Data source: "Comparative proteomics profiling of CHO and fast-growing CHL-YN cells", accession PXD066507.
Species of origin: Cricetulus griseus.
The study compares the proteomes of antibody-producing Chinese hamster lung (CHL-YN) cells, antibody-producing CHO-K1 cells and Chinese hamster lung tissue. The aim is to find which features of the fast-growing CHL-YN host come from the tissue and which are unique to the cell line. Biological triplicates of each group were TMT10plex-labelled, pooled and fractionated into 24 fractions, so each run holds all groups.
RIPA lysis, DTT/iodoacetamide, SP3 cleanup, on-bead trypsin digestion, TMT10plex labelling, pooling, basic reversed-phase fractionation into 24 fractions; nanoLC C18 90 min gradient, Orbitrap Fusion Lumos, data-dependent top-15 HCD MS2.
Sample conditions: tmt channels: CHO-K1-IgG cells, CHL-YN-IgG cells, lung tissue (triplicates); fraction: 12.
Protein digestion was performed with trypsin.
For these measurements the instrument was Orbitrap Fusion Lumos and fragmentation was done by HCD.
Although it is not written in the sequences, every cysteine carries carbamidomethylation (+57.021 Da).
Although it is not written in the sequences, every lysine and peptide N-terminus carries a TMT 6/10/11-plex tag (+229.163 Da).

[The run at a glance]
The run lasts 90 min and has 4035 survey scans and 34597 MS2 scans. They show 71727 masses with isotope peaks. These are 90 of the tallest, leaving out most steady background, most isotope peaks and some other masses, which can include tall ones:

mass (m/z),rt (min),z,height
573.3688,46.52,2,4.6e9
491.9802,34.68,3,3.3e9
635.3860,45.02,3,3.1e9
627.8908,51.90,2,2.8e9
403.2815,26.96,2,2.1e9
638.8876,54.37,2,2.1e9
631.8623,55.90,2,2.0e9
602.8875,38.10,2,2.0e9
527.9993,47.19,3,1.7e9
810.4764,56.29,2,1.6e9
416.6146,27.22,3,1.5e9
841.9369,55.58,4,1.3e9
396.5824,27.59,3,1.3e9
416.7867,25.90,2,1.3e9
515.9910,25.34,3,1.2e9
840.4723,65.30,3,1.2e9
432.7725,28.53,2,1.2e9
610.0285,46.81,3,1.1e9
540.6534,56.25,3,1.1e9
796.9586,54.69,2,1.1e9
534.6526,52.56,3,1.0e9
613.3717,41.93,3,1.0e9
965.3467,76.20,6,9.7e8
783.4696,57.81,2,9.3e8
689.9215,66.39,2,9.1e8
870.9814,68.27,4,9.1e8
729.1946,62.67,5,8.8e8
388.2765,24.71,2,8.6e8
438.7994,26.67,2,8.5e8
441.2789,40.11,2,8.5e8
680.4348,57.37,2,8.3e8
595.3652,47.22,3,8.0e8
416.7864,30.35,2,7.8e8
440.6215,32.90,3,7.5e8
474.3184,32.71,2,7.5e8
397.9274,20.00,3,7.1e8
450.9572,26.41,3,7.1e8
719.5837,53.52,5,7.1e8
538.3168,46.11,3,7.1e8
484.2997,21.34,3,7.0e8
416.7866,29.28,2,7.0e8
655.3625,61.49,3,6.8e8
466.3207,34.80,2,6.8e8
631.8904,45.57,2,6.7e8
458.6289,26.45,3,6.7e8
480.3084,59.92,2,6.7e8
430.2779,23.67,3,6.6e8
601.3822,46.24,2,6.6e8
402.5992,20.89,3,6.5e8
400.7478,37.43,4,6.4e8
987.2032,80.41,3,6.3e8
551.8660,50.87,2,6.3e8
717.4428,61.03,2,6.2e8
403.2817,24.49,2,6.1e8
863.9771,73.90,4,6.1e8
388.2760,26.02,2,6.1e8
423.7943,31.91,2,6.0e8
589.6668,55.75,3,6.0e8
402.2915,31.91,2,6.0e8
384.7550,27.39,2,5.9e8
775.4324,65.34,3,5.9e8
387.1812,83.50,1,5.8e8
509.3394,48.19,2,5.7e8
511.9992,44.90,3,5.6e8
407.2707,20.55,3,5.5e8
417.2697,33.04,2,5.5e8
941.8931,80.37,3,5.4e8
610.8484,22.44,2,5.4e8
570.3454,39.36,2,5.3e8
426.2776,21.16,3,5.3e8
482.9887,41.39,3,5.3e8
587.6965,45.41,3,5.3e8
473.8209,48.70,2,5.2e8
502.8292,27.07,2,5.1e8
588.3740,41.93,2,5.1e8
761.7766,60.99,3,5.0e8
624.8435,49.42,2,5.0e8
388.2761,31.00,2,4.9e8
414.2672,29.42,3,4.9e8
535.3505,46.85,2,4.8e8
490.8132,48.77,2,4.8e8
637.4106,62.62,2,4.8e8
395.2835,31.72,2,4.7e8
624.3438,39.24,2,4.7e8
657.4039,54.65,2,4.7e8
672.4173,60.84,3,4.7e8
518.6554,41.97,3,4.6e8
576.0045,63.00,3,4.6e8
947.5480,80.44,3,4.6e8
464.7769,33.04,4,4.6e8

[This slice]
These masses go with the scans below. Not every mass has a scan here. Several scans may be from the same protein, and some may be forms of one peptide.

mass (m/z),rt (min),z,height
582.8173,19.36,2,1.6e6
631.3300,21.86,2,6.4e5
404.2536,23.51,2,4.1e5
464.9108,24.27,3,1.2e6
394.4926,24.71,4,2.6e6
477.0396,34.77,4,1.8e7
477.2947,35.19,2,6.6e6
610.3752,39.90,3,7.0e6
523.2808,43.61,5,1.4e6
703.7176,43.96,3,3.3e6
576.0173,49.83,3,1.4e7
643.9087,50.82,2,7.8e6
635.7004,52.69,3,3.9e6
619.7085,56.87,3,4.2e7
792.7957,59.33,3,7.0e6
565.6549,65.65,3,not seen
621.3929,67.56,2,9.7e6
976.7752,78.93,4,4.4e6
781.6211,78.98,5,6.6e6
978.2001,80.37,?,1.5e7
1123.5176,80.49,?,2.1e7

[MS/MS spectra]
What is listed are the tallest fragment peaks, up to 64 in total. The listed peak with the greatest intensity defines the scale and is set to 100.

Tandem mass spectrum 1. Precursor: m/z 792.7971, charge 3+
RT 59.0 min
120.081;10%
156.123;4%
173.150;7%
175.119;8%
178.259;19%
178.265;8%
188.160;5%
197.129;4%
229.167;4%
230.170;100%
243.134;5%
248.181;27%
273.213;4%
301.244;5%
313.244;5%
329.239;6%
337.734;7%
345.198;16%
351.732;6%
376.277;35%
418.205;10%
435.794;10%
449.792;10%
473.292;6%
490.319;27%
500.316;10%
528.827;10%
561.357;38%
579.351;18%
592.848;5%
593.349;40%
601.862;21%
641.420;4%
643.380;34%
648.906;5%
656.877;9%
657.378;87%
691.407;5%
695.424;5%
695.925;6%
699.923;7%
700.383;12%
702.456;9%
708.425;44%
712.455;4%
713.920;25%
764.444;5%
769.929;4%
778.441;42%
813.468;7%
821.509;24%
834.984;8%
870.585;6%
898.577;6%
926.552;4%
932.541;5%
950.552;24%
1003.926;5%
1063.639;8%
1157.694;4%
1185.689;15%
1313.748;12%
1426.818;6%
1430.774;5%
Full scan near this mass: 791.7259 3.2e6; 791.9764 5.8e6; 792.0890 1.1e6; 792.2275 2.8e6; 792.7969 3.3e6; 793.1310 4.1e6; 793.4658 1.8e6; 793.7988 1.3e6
Marked peaks:
376.277: y1+ +K
490.319: y2+ +N
561.357: y3+ +A
708.425: y4+ +F
821.509: y5+ +L
950.552: y6+ +E
1063.639: y7+ +I
345.198: b1+ +D
702.456: b2+ +K
351.732: b2++
898.577: b4+ +PV
449.792: b4++
500.316: b5++ +T
528.827: b6++ +G
1185.689: b7+ +E
593.349: b7++
1313.748: b8+ +Q
657.378: b8++
713.920: b9++ +I
778.441: b10++ +E
834.984: b11++ +L
473.292: y2-NH3+
932.541: y6-H2O+
769.929: b10-NH3++
870.585: a4+
1157.694: a7+
197.129: PV internal
243.134: IE internal
120.081: immonium F
230.170: cleaved tag
Candidate sequences: {"DKPVTGEQIELFANK": "99%"}

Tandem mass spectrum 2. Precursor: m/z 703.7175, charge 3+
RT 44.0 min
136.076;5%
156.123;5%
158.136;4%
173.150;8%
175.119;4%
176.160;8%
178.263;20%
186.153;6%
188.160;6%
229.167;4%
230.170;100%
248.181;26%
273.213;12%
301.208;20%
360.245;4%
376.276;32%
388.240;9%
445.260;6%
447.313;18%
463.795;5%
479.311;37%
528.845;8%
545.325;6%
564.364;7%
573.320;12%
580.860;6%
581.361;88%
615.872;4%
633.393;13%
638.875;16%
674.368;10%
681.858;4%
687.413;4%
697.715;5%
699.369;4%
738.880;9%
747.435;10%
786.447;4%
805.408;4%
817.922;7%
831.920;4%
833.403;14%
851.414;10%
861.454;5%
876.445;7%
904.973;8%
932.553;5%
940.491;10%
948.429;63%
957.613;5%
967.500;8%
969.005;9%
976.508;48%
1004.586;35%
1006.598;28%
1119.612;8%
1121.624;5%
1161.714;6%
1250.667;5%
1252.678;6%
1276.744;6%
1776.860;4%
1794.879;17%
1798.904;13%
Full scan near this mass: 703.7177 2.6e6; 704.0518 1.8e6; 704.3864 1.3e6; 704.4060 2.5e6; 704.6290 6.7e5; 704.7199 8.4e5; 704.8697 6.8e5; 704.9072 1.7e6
Marked peaks:
376.276: y1+ +K
447.313: y2+ +A
633.393: y3+ +W
747.435: y4+ +N
1161.714: y6+ +GK
581.361: y6++
1276.744: y7+ +N(deam)
638.875: y7++
861.454: y11++
904.973: y12++ +S
301.208: b1+ +A
388.240: b2+ +S
445.260: b3+ +G
573.320: b4+ +Q
833.403: b6+ +EM
948.429: b7+ +N(deam)
681.858: b9++ +GK
738.880: b10++ +N
831.920: b11++ +W
273.213: a1+
360.245: a2+
545.325: a4+
805.408: a6+
697.715: parent-H2O+++
230.170: cleaved tag
Candidate sequences: {"ASGQEMN(deam)GKNWAK": "99%"}

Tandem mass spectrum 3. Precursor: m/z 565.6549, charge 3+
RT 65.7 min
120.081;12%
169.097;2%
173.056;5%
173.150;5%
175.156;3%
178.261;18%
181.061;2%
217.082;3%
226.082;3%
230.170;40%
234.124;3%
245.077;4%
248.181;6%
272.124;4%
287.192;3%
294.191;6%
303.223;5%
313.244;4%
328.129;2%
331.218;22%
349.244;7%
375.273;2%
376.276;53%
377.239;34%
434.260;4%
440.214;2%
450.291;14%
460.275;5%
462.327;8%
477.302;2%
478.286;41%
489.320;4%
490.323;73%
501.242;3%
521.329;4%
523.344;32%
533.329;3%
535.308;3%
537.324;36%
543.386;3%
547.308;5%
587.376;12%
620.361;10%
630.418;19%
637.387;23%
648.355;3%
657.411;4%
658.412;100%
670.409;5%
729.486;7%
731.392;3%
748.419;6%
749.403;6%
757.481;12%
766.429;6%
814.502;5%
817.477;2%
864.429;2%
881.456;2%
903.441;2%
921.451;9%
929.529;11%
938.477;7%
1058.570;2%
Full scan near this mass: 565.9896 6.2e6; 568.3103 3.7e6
Marked peaks:
376.276: y1+ +K
523.344: y2+ +F
637.387: y3+ +N
766.429: y4+ +E
881.456: y5+ +D
938.477: y6+ +G
377.239: b1+ +F
490.323: b2+ +L
587.376: b3+ +P
658.412: b4+ +A
757.481: b5+ +V
814.502: b6+ +G
929.529: b7+ +D
1058.570: b8+ +E
620.361: y3-NH3+
748.419: y4-H2O+
749.403: y4-NH3+
864.429: y5-NH3+
921.451: y6-NH3+
349.244: a1+
462.327: a2+
630.418: a4+
729.486: a5+
169.097: PA internal
173.056: GD internal
217.082: DE-CO internal
245.077: DE internal
272.124: VGD internal
440.214: PAVGD internal
120.081: immonium F
230.170: cleaved tag
Candidate sequences: {"FLPAVGDENFK": "99%"}

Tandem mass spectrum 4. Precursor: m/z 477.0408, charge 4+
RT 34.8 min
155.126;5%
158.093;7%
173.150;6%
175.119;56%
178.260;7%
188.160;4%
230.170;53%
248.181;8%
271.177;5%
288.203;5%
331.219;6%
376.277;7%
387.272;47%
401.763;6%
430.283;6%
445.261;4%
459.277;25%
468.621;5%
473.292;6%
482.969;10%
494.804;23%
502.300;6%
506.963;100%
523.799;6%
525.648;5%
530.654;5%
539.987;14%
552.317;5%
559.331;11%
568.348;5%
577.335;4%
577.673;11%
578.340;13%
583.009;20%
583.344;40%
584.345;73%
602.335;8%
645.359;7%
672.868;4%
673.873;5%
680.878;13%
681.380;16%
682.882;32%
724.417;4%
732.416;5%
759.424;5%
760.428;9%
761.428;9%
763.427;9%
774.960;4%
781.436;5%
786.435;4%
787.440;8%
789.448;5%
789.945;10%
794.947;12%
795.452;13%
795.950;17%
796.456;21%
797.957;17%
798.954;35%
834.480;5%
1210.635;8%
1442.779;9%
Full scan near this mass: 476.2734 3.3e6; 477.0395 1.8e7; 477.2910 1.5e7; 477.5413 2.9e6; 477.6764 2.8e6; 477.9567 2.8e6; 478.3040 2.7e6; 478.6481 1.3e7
Marked peaks:
175.119: y1+ +R
288.203: y2+ +L
387.272: y3+ +V
502.300: y4+ +D
430.283: y5++ +K
494.804: y6++ +E
552.317: y7++ +D
525.648: y9+++ +NK
331.219: b1+ +T
445.261: b2+ +N
401.763: b3++ +K
459.277: b4++ +D
523.799: b5++ +E
468.621: b6+++ +K
506.963: b7+++ +D
539.987: b8+++ +V
158.093: y1-NH3+
271.177: y2-NH3+
602.335: KDE internal
230.170: cleaved tag
Candidate sequences: {"TNKDEKDVLR": "99%"}

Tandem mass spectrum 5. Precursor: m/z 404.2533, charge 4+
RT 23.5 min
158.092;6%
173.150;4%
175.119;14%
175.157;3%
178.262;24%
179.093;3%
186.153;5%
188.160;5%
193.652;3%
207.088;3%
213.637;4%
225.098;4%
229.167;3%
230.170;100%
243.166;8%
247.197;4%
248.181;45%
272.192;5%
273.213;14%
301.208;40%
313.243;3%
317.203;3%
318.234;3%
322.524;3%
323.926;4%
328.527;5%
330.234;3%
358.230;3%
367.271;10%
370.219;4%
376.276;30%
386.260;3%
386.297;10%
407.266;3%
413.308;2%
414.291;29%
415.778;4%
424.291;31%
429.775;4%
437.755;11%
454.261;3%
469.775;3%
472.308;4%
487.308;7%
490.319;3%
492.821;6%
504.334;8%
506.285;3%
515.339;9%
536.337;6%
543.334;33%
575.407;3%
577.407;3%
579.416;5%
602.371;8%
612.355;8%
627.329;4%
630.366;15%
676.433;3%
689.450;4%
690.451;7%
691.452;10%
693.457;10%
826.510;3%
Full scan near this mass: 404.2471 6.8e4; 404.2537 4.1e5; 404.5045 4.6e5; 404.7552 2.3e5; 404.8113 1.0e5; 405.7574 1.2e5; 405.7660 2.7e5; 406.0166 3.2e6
Marked peaks:
376.276: y1+ +K
367.271: y2++ +K
424.291: y3++ +N
492.821: y4++ +H
536.337: y5++ +S
301.208: b1+ +A
414.291: b2+ +I
543.334: b3+ +E
630.366: b4+ +S
415.778: y3-NH3++
612.355: b4-H2O+
273.213: a1+
386.297: a2+
515.339: a3+
602.371: a4+
230.170: cleaved tag
Candidate sequences: {"AIESHNKK": "98%"}

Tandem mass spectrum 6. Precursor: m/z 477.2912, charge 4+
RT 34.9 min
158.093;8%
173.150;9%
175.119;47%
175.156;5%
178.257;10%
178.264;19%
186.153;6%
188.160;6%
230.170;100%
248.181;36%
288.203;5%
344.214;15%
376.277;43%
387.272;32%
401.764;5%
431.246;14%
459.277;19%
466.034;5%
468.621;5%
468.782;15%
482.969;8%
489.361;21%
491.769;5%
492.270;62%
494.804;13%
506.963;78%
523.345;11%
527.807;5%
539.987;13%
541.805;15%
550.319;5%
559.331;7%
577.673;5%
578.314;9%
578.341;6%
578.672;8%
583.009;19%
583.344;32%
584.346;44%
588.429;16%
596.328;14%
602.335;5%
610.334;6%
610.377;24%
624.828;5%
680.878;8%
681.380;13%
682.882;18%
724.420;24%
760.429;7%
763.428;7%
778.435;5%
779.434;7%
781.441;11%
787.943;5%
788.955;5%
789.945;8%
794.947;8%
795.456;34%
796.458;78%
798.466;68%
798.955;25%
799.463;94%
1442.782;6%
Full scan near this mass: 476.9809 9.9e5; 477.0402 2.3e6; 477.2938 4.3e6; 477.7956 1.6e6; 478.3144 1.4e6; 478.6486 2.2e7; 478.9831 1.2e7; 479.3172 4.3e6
Marked peaks:
175.119: y1+ +R
288.203: y2+ +L
387.272: y3+ +V
494.804: y6++ +EKD
401.764: b3++ +TNK
459.277: b4++ +D
468.621: b6+++ +EK
506.963: b7+++ +D
539.987: b8+++ +V
158.093: y1-NH3+
230.170: cleaved tag
Candidate sequences: {"TNKDEKDVLR selected as M+1": "99%"}

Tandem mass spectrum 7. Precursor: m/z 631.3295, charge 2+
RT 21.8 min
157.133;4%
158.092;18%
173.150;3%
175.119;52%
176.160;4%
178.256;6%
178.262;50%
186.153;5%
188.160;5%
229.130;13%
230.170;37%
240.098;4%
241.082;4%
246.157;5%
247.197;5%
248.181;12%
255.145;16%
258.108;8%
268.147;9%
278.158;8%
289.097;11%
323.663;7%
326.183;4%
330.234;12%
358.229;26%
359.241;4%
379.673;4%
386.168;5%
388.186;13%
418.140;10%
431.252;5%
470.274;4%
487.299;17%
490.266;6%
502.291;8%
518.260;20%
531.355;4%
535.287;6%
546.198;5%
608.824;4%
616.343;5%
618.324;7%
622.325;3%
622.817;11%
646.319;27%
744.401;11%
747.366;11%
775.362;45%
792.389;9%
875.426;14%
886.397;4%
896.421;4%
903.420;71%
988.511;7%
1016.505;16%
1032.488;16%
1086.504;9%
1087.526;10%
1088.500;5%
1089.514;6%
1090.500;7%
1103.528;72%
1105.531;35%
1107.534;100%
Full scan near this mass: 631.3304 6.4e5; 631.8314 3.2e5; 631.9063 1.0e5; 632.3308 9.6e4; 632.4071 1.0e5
Marked peaks:
175.119: y1+ +R
246.157: y2+ +A
359.241: y3+ +I
487.299: y4+ +Q
616.343: y5+ +E
744.401: y6+ +Q
358.229: b1+ +Q
518.260: b2+ +C
646.319: b3+ +Q
775.362: b4+ +E
903.420: b5+ +Q
1016.505: b6+ +I
158.092: y1-NH3+
229.130: y2-NH3+
470.274: y4-NH3+
886.397: b5-NH3+
330.234: a1+
490.266: a2+
618.324: a3+
747.366: a4+
875.426: a5+
988.511: a6+
622.325: parent-H2O++
622.817: parent-NH3++
240.098: QE-H2O internal
258.108: QE internal
289.097: CQ internal
386.168: QEQ internal
418.140: CQE internal
546.198: CQEQ internal
230.170: cleaved tag
Candidate sequences: {"QCQEQIAR": "99%"}

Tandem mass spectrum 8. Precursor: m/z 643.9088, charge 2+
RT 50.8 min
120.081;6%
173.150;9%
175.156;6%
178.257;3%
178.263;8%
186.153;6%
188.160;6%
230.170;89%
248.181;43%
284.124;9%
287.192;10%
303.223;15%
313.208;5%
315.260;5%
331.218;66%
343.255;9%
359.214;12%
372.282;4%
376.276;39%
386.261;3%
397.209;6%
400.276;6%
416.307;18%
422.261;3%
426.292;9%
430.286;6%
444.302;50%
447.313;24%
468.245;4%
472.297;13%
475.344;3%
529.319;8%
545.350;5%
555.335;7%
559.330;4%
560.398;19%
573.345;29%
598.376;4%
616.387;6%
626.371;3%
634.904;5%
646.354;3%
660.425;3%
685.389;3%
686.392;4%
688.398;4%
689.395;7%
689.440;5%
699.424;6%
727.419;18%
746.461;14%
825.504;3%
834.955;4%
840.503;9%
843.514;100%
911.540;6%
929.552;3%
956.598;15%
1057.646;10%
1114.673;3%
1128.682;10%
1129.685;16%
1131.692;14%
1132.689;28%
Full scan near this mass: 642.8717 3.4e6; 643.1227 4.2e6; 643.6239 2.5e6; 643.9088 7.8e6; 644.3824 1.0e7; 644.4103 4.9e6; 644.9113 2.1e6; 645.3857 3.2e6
Marked peaks:
376.276: y1+ +K
447.313: y2+ +A
560.398: y3+ +L
689.440: y4+ +E
746.461: y5+ +G
843.514: y6+ +P
422.261: y6++
956.598: y7+ +L
331.218: b1+ +T
444.302: b2+ +L
598.376: b4+ +PG
727.419: b5+ +E
840.503: b6+ +L
911.540: b7+ +A
430.286: y2-NH3+
825.504: y6-H2O+
426.292: b2-H2O+
303.223: a1+
416.307: a2+
699.424: a5+
634.904: parent-H2O++
284.124: PGE internal
397.209: LPGE internal
468.245: PGELA internal
230.170: cleaved tag
Candidate sequences: {"TLPGELAK": "99%"}

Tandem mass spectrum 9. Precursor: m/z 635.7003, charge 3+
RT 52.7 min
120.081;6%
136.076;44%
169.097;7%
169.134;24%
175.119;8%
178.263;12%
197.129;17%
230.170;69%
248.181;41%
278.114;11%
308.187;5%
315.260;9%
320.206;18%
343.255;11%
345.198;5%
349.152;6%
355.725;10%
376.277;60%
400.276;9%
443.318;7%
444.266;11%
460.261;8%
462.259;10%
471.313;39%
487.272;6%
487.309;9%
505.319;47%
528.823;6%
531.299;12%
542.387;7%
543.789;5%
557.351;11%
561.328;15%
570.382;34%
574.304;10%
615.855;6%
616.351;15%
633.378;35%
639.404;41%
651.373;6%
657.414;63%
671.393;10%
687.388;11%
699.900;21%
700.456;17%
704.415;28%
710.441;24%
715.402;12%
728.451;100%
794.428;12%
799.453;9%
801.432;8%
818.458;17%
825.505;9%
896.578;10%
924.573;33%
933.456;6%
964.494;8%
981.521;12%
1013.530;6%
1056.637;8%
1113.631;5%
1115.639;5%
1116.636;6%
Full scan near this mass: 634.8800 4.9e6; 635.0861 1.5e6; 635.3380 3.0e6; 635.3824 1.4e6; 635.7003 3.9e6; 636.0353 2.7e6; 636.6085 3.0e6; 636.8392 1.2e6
Marked peaks:
376.277: y1+ +K
505.319: y2+ +E
633.378: y3+ +Q
704.415: y4+ +A
818.458: y5+ +N
981.521: y6+ +Y
343.255: b1+ +I
400.276: b2+ +G
471.313: b3+ +A
570.382: b4+ +V
657.414: b5+ +S
728.451: b6+ +A
825.505: b7+ +P
924.573: b8+ +V
487.309: y2-H2O+
616.351: y3-NH3+
308.187: y3-H2O++
687.388: y4-NH3+
801.432: y5-NH3+
964.494: y6-NH3+
639.404: b5-H2O+
710.441: b6-H2O+
315.260: a1+
443.318: a3+
542.387: a4+
700.456: a6+
896.578: a8+
169.097: AP internal
169.134: PV-CO internal
197.129: PV internal
278.114: YN internal
349.152: YNA internal
136.076: immonium Y
230.170: cleaved tag
Candidate sequences: {"IGAVSAPVYNAQEK": "99%"}
Looks chimeric with: DVINQMTIPASSPATAKPSR (4+), giving y1+ 175.119, b2+ 444.266, b3+ 557.351, b4+ 671.393, b5+ 799.453, y8+ 1056.637

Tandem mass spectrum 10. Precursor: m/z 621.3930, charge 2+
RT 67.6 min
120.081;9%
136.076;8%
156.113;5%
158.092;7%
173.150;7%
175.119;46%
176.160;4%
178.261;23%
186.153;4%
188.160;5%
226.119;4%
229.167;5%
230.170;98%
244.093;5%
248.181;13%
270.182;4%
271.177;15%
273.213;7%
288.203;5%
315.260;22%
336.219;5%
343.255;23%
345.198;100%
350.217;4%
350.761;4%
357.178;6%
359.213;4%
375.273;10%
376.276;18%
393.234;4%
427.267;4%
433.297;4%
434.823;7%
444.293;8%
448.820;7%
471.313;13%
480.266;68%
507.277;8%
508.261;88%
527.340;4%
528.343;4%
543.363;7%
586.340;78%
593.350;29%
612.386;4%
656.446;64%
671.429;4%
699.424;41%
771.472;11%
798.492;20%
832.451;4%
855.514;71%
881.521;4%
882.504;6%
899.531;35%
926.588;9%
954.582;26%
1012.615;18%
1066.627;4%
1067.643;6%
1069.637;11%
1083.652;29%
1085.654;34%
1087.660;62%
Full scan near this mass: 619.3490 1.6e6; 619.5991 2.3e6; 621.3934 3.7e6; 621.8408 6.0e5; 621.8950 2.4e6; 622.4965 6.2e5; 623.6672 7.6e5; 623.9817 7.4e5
Marked peaks:
175.119: y1+ +R
288.203: y2+ +L
444.293: y4+ +GV
543.363: y5+ +V
656.446: y6+ +I
771.472: y7+ +D
899.531: y8+ +Q
343.255: b1+ +I
471.313: b2+ +Q
586.340: b3+ +D
699.424: b4+ +I
798.492: b5+ +V
855.514: b6+ +G
954.582: b7+ +V
158.092: y1-NH3+
271.177: y2-NH3+
427.267: y4-NH3+
881.521: y8-H2O+
882.504: y8-NH3+
315.260: a1+
671.429: a4+
926.588: a7+
612.386: parent-H2O++
244.093: QD internal
270.182: IVG internal
357.178: QDI internal
230.170: cleaved tag
Candidate sequences: {"IQDIVGVLR": "99%"}

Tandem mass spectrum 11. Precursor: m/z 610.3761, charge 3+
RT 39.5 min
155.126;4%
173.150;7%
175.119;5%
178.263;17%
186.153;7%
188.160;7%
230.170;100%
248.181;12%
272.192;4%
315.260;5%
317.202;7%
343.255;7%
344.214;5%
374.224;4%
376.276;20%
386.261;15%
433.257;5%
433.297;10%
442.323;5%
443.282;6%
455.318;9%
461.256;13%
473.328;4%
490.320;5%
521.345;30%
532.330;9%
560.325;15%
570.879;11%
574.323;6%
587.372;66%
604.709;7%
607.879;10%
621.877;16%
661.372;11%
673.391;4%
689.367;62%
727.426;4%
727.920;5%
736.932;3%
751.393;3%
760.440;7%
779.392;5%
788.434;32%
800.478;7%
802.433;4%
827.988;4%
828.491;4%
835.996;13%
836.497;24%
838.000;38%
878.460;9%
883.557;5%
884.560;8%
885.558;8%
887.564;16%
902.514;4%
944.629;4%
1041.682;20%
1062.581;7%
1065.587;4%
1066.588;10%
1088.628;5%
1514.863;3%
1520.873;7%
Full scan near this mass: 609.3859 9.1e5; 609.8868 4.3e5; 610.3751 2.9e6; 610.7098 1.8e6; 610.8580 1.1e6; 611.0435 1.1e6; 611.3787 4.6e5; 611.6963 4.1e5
Marked peaks:
376.276: y1+ +K
490.320: y2+ +N
587.372: y3+ +P
944.629: y4+ +K
1041.682: y5+ +P
521.345: y5++
570.879: y6++ +V
317.202: b1+ +S
374.224: b2+ +G
461.256: b3+ +S
560.325: b4+ +V
689.367: b5+ +E
788.434: b6+ +V
621.877: b8++ +PK
727.426: b10++ +PN
433.257: a3+
532.330: a4+
661.372: a5+
760.440: a6+
455.318: PK internal
230.170: cleaved tag
Candidate sequences: {"SGSVEVPKPNK": "99%"}

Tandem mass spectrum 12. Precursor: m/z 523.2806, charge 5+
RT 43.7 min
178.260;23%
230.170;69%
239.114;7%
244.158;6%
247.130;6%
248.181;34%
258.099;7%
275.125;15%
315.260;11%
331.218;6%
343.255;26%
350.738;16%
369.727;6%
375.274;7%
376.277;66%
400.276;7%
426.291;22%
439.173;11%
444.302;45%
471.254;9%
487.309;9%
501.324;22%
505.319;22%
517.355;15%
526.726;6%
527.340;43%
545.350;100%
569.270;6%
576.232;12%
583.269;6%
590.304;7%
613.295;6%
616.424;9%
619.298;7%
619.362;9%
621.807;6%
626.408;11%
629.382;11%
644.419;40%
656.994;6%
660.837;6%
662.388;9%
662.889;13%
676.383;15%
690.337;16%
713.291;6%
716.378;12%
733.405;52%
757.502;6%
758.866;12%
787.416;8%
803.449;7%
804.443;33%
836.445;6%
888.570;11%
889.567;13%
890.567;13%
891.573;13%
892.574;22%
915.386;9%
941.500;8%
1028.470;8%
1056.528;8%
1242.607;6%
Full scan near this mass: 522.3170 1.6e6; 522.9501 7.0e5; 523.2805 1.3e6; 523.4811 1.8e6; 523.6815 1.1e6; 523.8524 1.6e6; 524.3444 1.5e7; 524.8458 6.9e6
Marked peaks:
376.277: y1+ +K
505.319: y2+ +E
619.362: y3+ +N
676.383: y4+ +G
733.405: y5+ +G
804.443: y6+ +A
941.500: y7+ +H
471.254: y7++
1056.528: y8+ +D
1242.607: y9+ +W
621.807: y9++
690.337: y10++ +H
758.866: y11++ +H
619.298: y14+++ +TTH
656.994: y15+++ +L
343.255: b1+ +L
444.302: b2+ +T
545.350: b3+ +T
644.419: b4+ +V
757.502: b5+ +L
836.445: b12++
487.309: y2-H2O+
244.158: y2-H2O++
716.378: y5-NH3+
787.416: y6-NH3+
613.295: y9-NH3++
426.291: b2-H2O+
527.340: b3-H2O+
626.408: b4-H2O+
315.260: a1+
517.355: a3+
616.424: a4+
239.114: TH internal
247.130: HH-CO internal
275.125: HH internal
439.173: HWD internal
576.232: HHWD internal
230.170: cleaved tag
Candidate sequences: {"LTTVLTTHHHWDHAGGNEK": "99%"}

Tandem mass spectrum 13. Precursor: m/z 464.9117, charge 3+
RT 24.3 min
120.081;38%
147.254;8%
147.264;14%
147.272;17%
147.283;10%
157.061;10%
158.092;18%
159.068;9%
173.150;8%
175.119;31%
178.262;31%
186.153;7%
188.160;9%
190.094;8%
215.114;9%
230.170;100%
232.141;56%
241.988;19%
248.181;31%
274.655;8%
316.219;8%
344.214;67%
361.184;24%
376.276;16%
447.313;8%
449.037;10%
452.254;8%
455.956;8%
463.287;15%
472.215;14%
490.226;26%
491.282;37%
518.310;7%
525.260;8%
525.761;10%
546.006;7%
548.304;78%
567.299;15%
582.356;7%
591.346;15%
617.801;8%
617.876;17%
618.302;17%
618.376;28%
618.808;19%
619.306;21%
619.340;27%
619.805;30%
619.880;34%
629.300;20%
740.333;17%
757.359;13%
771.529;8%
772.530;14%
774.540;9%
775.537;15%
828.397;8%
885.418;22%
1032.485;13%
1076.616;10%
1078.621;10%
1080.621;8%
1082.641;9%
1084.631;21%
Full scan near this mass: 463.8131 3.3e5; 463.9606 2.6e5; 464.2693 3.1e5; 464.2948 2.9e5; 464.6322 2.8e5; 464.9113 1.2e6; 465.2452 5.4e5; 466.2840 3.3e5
Marked peaks:
175.119: y1+ +R
232.141: y2+ +G
361.184: y3+ +E
490.226: y4+ +E
525.260: y9++
344.214: b1+ +N
491.282: b2+ +F
548.304: b3+ +G
619.340: b4+ +A
452.254: b6++ +QR
158.092: y1-NH3+
215.114: y2-NH3+
472.215: y4-H2O+
629.300: y5-NH3+
757.359: y6-NH3+
828.397: y7-NH3+
885.418: y8-NH3+
1032.485: y9-NH3+
316.219: a1+
463.287: a2+
591.346: a4+
120.081: immonium F
230.170: cleaved tag
525.761: y9++ 13C
Candidate sequences: {"NFGAQREEGR": "99%"}

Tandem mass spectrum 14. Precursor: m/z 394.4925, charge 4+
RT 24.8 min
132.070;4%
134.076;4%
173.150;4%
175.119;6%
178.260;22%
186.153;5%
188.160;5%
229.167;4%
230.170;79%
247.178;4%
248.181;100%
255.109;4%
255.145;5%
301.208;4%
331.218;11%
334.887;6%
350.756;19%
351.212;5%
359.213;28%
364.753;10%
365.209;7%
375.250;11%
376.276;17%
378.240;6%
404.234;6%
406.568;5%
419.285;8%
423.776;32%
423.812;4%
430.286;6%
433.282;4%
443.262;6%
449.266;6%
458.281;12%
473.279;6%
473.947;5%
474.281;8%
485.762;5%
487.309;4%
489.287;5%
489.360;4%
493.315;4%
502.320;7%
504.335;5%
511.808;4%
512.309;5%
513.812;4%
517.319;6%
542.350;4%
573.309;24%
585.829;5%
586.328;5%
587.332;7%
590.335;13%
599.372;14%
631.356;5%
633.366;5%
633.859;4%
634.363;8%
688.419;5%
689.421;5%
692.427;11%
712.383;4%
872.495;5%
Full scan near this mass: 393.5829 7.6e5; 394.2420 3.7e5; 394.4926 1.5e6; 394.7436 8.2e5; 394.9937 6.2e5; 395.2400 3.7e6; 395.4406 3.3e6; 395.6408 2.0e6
Marked peaks: none made
Candidate sequences: none found

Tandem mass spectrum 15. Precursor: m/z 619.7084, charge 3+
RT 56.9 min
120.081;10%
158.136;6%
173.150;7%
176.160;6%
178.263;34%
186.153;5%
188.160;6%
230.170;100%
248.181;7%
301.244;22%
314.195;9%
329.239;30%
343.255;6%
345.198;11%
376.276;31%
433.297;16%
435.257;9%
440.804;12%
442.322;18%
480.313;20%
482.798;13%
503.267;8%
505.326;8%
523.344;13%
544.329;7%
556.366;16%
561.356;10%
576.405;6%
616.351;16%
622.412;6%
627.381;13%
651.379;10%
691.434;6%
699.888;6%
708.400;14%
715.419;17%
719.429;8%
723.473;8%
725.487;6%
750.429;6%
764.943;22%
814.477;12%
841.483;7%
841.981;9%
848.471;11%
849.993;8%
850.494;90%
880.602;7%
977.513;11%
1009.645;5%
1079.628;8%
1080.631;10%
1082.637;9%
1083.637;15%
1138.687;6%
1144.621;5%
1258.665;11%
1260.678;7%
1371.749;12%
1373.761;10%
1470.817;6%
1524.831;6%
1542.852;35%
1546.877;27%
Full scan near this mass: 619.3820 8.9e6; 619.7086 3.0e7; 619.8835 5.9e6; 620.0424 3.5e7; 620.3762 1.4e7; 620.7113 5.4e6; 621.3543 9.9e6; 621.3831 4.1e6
Marked peaks:
376.276: y1+ +K
880.602: y3+ +FK
440.804: y3++
1009.645: y4+ +E
505.326: y4++
1138.687: y5+ +E
651.379: y6++ +Y
708.400: y7++ +N
764.943: y8++ +I
329.239: b1+ +V
442.322: b2+ +I
556.366: b3+ +N
719.429: b4+ +Y
848.471: b5+ +E
977.513: b6+ +E
699.888: y7-NH3++
301.244: a1+
691.434: a4+
120.081: immonium F
230.170: cleaved tag
Candidate sequences: {"VINYEEFKK": "98%"}

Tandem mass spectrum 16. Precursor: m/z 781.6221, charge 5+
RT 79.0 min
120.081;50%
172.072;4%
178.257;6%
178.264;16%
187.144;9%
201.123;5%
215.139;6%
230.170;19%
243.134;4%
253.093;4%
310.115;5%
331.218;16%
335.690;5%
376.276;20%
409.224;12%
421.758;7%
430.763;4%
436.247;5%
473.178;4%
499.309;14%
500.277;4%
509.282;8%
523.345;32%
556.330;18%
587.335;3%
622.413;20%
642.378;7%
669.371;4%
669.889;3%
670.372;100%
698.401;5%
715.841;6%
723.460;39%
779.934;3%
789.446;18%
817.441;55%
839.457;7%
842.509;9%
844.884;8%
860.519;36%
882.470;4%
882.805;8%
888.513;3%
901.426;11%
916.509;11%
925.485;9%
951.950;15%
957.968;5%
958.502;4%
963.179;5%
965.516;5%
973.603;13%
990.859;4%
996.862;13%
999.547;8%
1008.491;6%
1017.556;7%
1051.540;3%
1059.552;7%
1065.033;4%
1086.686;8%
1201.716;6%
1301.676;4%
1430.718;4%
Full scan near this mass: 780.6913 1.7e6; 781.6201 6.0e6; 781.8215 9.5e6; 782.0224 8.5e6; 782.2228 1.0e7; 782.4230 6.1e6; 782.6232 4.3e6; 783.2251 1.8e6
Marked peaks:
376.276: y1+ +K
523.345: y2+ +F
622.413: y3+ +V
723.460: y4+ +T
860.519: y5+ +H
430.763: y5++
973.603: y6+ +L
1086.686: y7+ +L
1201.716: y8+ +D
669.889: y9++ +H
698.401: y10++ +G
779.934: y11++ +Y
965.516: y14++ +LEE
1051.540: y16++ +GD
839.457: y18+++ +GK
882.470: y19+++ +E
925.485: y20+++ +E
963.179: y21+++ +L
996.862: y22+++ +T
331.218: b1+ +T
499.309: b3+ +PA
556.330: b4+ +G
670.372: b5+ +N
817.441: b6+ +F
916.509: b7+ +V
1017.556: b8+ +T
842.509: y5-H2O+
421.758: y5-H2O++
999.547: b8-H2O+
642.378: a5+
789.446: a6+
888.513: a7+
172.072: GN internal
187.144: TL-CO internal
201.123: VT internal
215.139: TL internal
243.134: LE internal
253.093: HD internal
310.115: GHD internal
473.178: YGHD internal
587.335: GKGD internal
120.081: immonium F
230.170: cleaved tag
882.805: y19+++ 13C
Candidate sequences: {"TPAGNFVTLEEGKGDLEEYGHDLLHTVFK": "99%"}

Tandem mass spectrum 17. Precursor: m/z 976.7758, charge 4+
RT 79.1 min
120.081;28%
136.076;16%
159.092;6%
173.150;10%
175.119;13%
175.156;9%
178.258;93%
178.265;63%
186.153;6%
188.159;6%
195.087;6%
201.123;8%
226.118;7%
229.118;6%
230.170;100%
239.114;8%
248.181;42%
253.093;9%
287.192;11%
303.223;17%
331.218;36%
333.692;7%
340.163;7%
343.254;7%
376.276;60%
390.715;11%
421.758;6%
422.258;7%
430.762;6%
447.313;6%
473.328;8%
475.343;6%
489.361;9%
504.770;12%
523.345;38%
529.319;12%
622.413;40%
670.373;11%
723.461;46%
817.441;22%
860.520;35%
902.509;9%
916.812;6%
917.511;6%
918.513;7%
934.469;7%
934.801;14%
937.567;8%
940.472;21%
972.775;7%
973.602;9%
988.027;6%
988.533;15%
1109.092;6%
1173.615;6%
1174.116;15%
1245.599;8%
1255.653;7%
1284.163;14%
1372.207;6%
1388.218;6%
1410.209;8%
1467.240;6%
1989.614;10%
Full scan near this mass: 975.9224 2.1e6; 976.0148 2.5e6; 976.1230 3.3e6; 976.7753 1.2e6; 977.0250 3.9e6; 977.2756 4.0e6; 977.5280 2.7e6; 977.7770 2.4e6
The same neutral mass as scan 16, at another charge and at about the same time. Shared peaks include scan 16's b6+, y1+, y2+, y3+, y4+, y5+, y5++ and y6+.
Marked peaks:
376.276: y1+ +K
523.345: y2+ +F
622.413: y3+ +V
723.461: y4+ +T
860.520: y5+ +H
430.762: y5++
973.602: y6+ +L
331.218: b1+ +T
670.373: b5+
817.441: b6+ +F
988.027: b15++
1109.092: b17++ +LE
1173.615: b18++ +E
421.758: y5-H2O++
303.223: a1+
226.118: PAG internal
340.163: PAGN internal
120.081: immonium F
136.076: immonium Y
230.170: cleaved tag
1174.116: b18++ 13C
Candidate sequences: {"TPAGNFVTLEEGKGDLEEYGHDLLHTVFK": "90%"}

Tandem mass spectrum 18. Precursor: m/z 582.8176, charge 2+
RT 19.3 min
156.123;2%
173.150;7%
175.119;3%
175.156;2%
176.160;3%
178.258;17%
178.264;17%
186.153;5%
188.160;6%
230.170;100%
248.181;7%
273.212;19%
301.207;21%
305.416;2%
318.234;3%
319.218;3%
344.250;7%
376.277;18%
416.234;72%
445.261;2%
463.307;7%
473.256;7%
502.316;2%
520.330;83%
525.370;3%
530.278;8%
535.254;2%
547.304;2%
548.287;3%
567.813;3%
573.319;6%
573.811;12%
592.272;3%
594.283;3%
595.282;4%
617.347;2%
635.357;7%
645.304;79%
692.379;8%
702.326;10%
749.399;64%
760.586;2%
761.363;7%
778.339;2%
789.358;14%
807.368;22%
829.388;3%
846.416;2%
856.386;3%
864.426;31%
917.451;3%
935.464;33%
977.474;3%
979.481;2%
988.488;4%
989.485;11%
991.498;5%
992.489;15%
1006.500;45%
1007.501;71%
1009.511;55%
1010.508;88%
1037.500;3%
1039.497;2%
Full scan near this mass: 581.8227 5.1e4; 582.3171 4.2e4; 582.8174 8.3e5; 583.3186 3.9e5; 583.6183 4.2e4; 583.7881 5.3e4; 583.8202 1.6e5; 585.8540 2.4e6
Marked peaks:
376.277: y1+ +K
463.307: y2+ +S
520.330: y3+ +G
635.357: y4+ +D
692.379: y5+ +G
749.399: y6+ +G
864.426: y7+ +D
301.207: b1+ +A
416.234: b2+ +D
473.256: b3+ +G
530.278: b4+ +G
645.304: b5+ +D
702.326: b6+ +G
789.358: b7+ +S
502.316: y3-H2O+
617.347: y4-H2O+
846.416: y7-H2O+
273.212: a1+
445.261: a3+
761.363: a7+
573.811: parent-H2O++
230.170: cleaved tag
Candidate sequences: {"ADGGDGSK": "99%"}

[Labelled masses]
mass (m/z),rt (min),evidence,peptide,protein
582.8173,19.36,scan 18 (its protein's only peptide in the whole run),ADGGDGSK,Ccdc127 (rests on one peptide)
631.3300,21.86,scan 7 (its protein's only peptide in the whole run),QCQEQIAR,Abcb8 (rests on one peptide)
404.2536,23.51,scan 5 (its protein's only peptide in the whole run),AIESHNKK,E3 SUMO-protein ligase NSE2 (A0A9J7GIM6) (rests on one peptide)
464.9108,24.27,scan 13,NFGAQREEGR,Nop2
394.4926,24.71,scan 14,unknown,-
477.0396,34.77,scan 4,TNKDEKDVLR,Nop2
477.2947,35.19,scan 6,TNKDEKDVLR selected as M+1,Nop2
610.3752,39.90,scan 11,SGSVEVPKPNK,Nop2
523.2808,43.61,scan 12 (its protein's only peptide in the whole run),LTTVLTTHHHWDHAGGNEK,Hagh (rests on one peptide)
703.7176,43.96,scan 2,ASGQEMN(deam)GKNWAK,Tubulin polymerization-promoting protein family member 3 (A0A061IAD3)
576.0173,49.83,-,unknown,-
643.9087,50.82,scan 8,TLPGELAK,Nop2
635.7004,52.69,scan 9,IGAVSAPVYNAQEK,Vwa8
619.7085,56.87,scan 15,VINYEEFKK,Tubulin polymerization-promoting protein family member 3 (A0A061IAD3)
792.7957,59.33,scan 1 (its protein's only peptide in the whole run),DKPVTGEQIELFANK,THO complex subunit 1 (A0A061IE71) (rests on one peptide)
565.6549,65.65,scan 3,FLPAVGDENFK,Nop2
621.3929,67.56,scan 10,IQDIVGVLR,Nop2
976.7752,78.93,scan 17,TPAGNFVTLEEGKGDLEEYGHDLLHTVFK,Nicotinamide phosphoribosyltransferase (A0A061I092)
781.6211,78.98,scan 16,TPAGNFVTLEEGKGDLEEYGHDLLHTVFK,Nicotinamide phosphoribosyltransferase (A0A061I092)
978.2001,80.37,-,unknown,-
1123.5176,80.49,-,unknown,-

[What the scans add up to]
- Scans 2 and 15: 2 peptides of Tubulin polymerization-promoting protein family member 3 (H671_3g11275, A0A061IAD3). These scans cover residues 36-48 and 80-88 of its 187 residues.
- Scans 3, 4, 6, 8, 10, 11 and 13: 6 peptides of Nucleolar protein 1 (Nop2, G3GUM9). These scans cover residues 32-42, 57-67, 73-80, 225-243 and 459-468 of its 790 residues.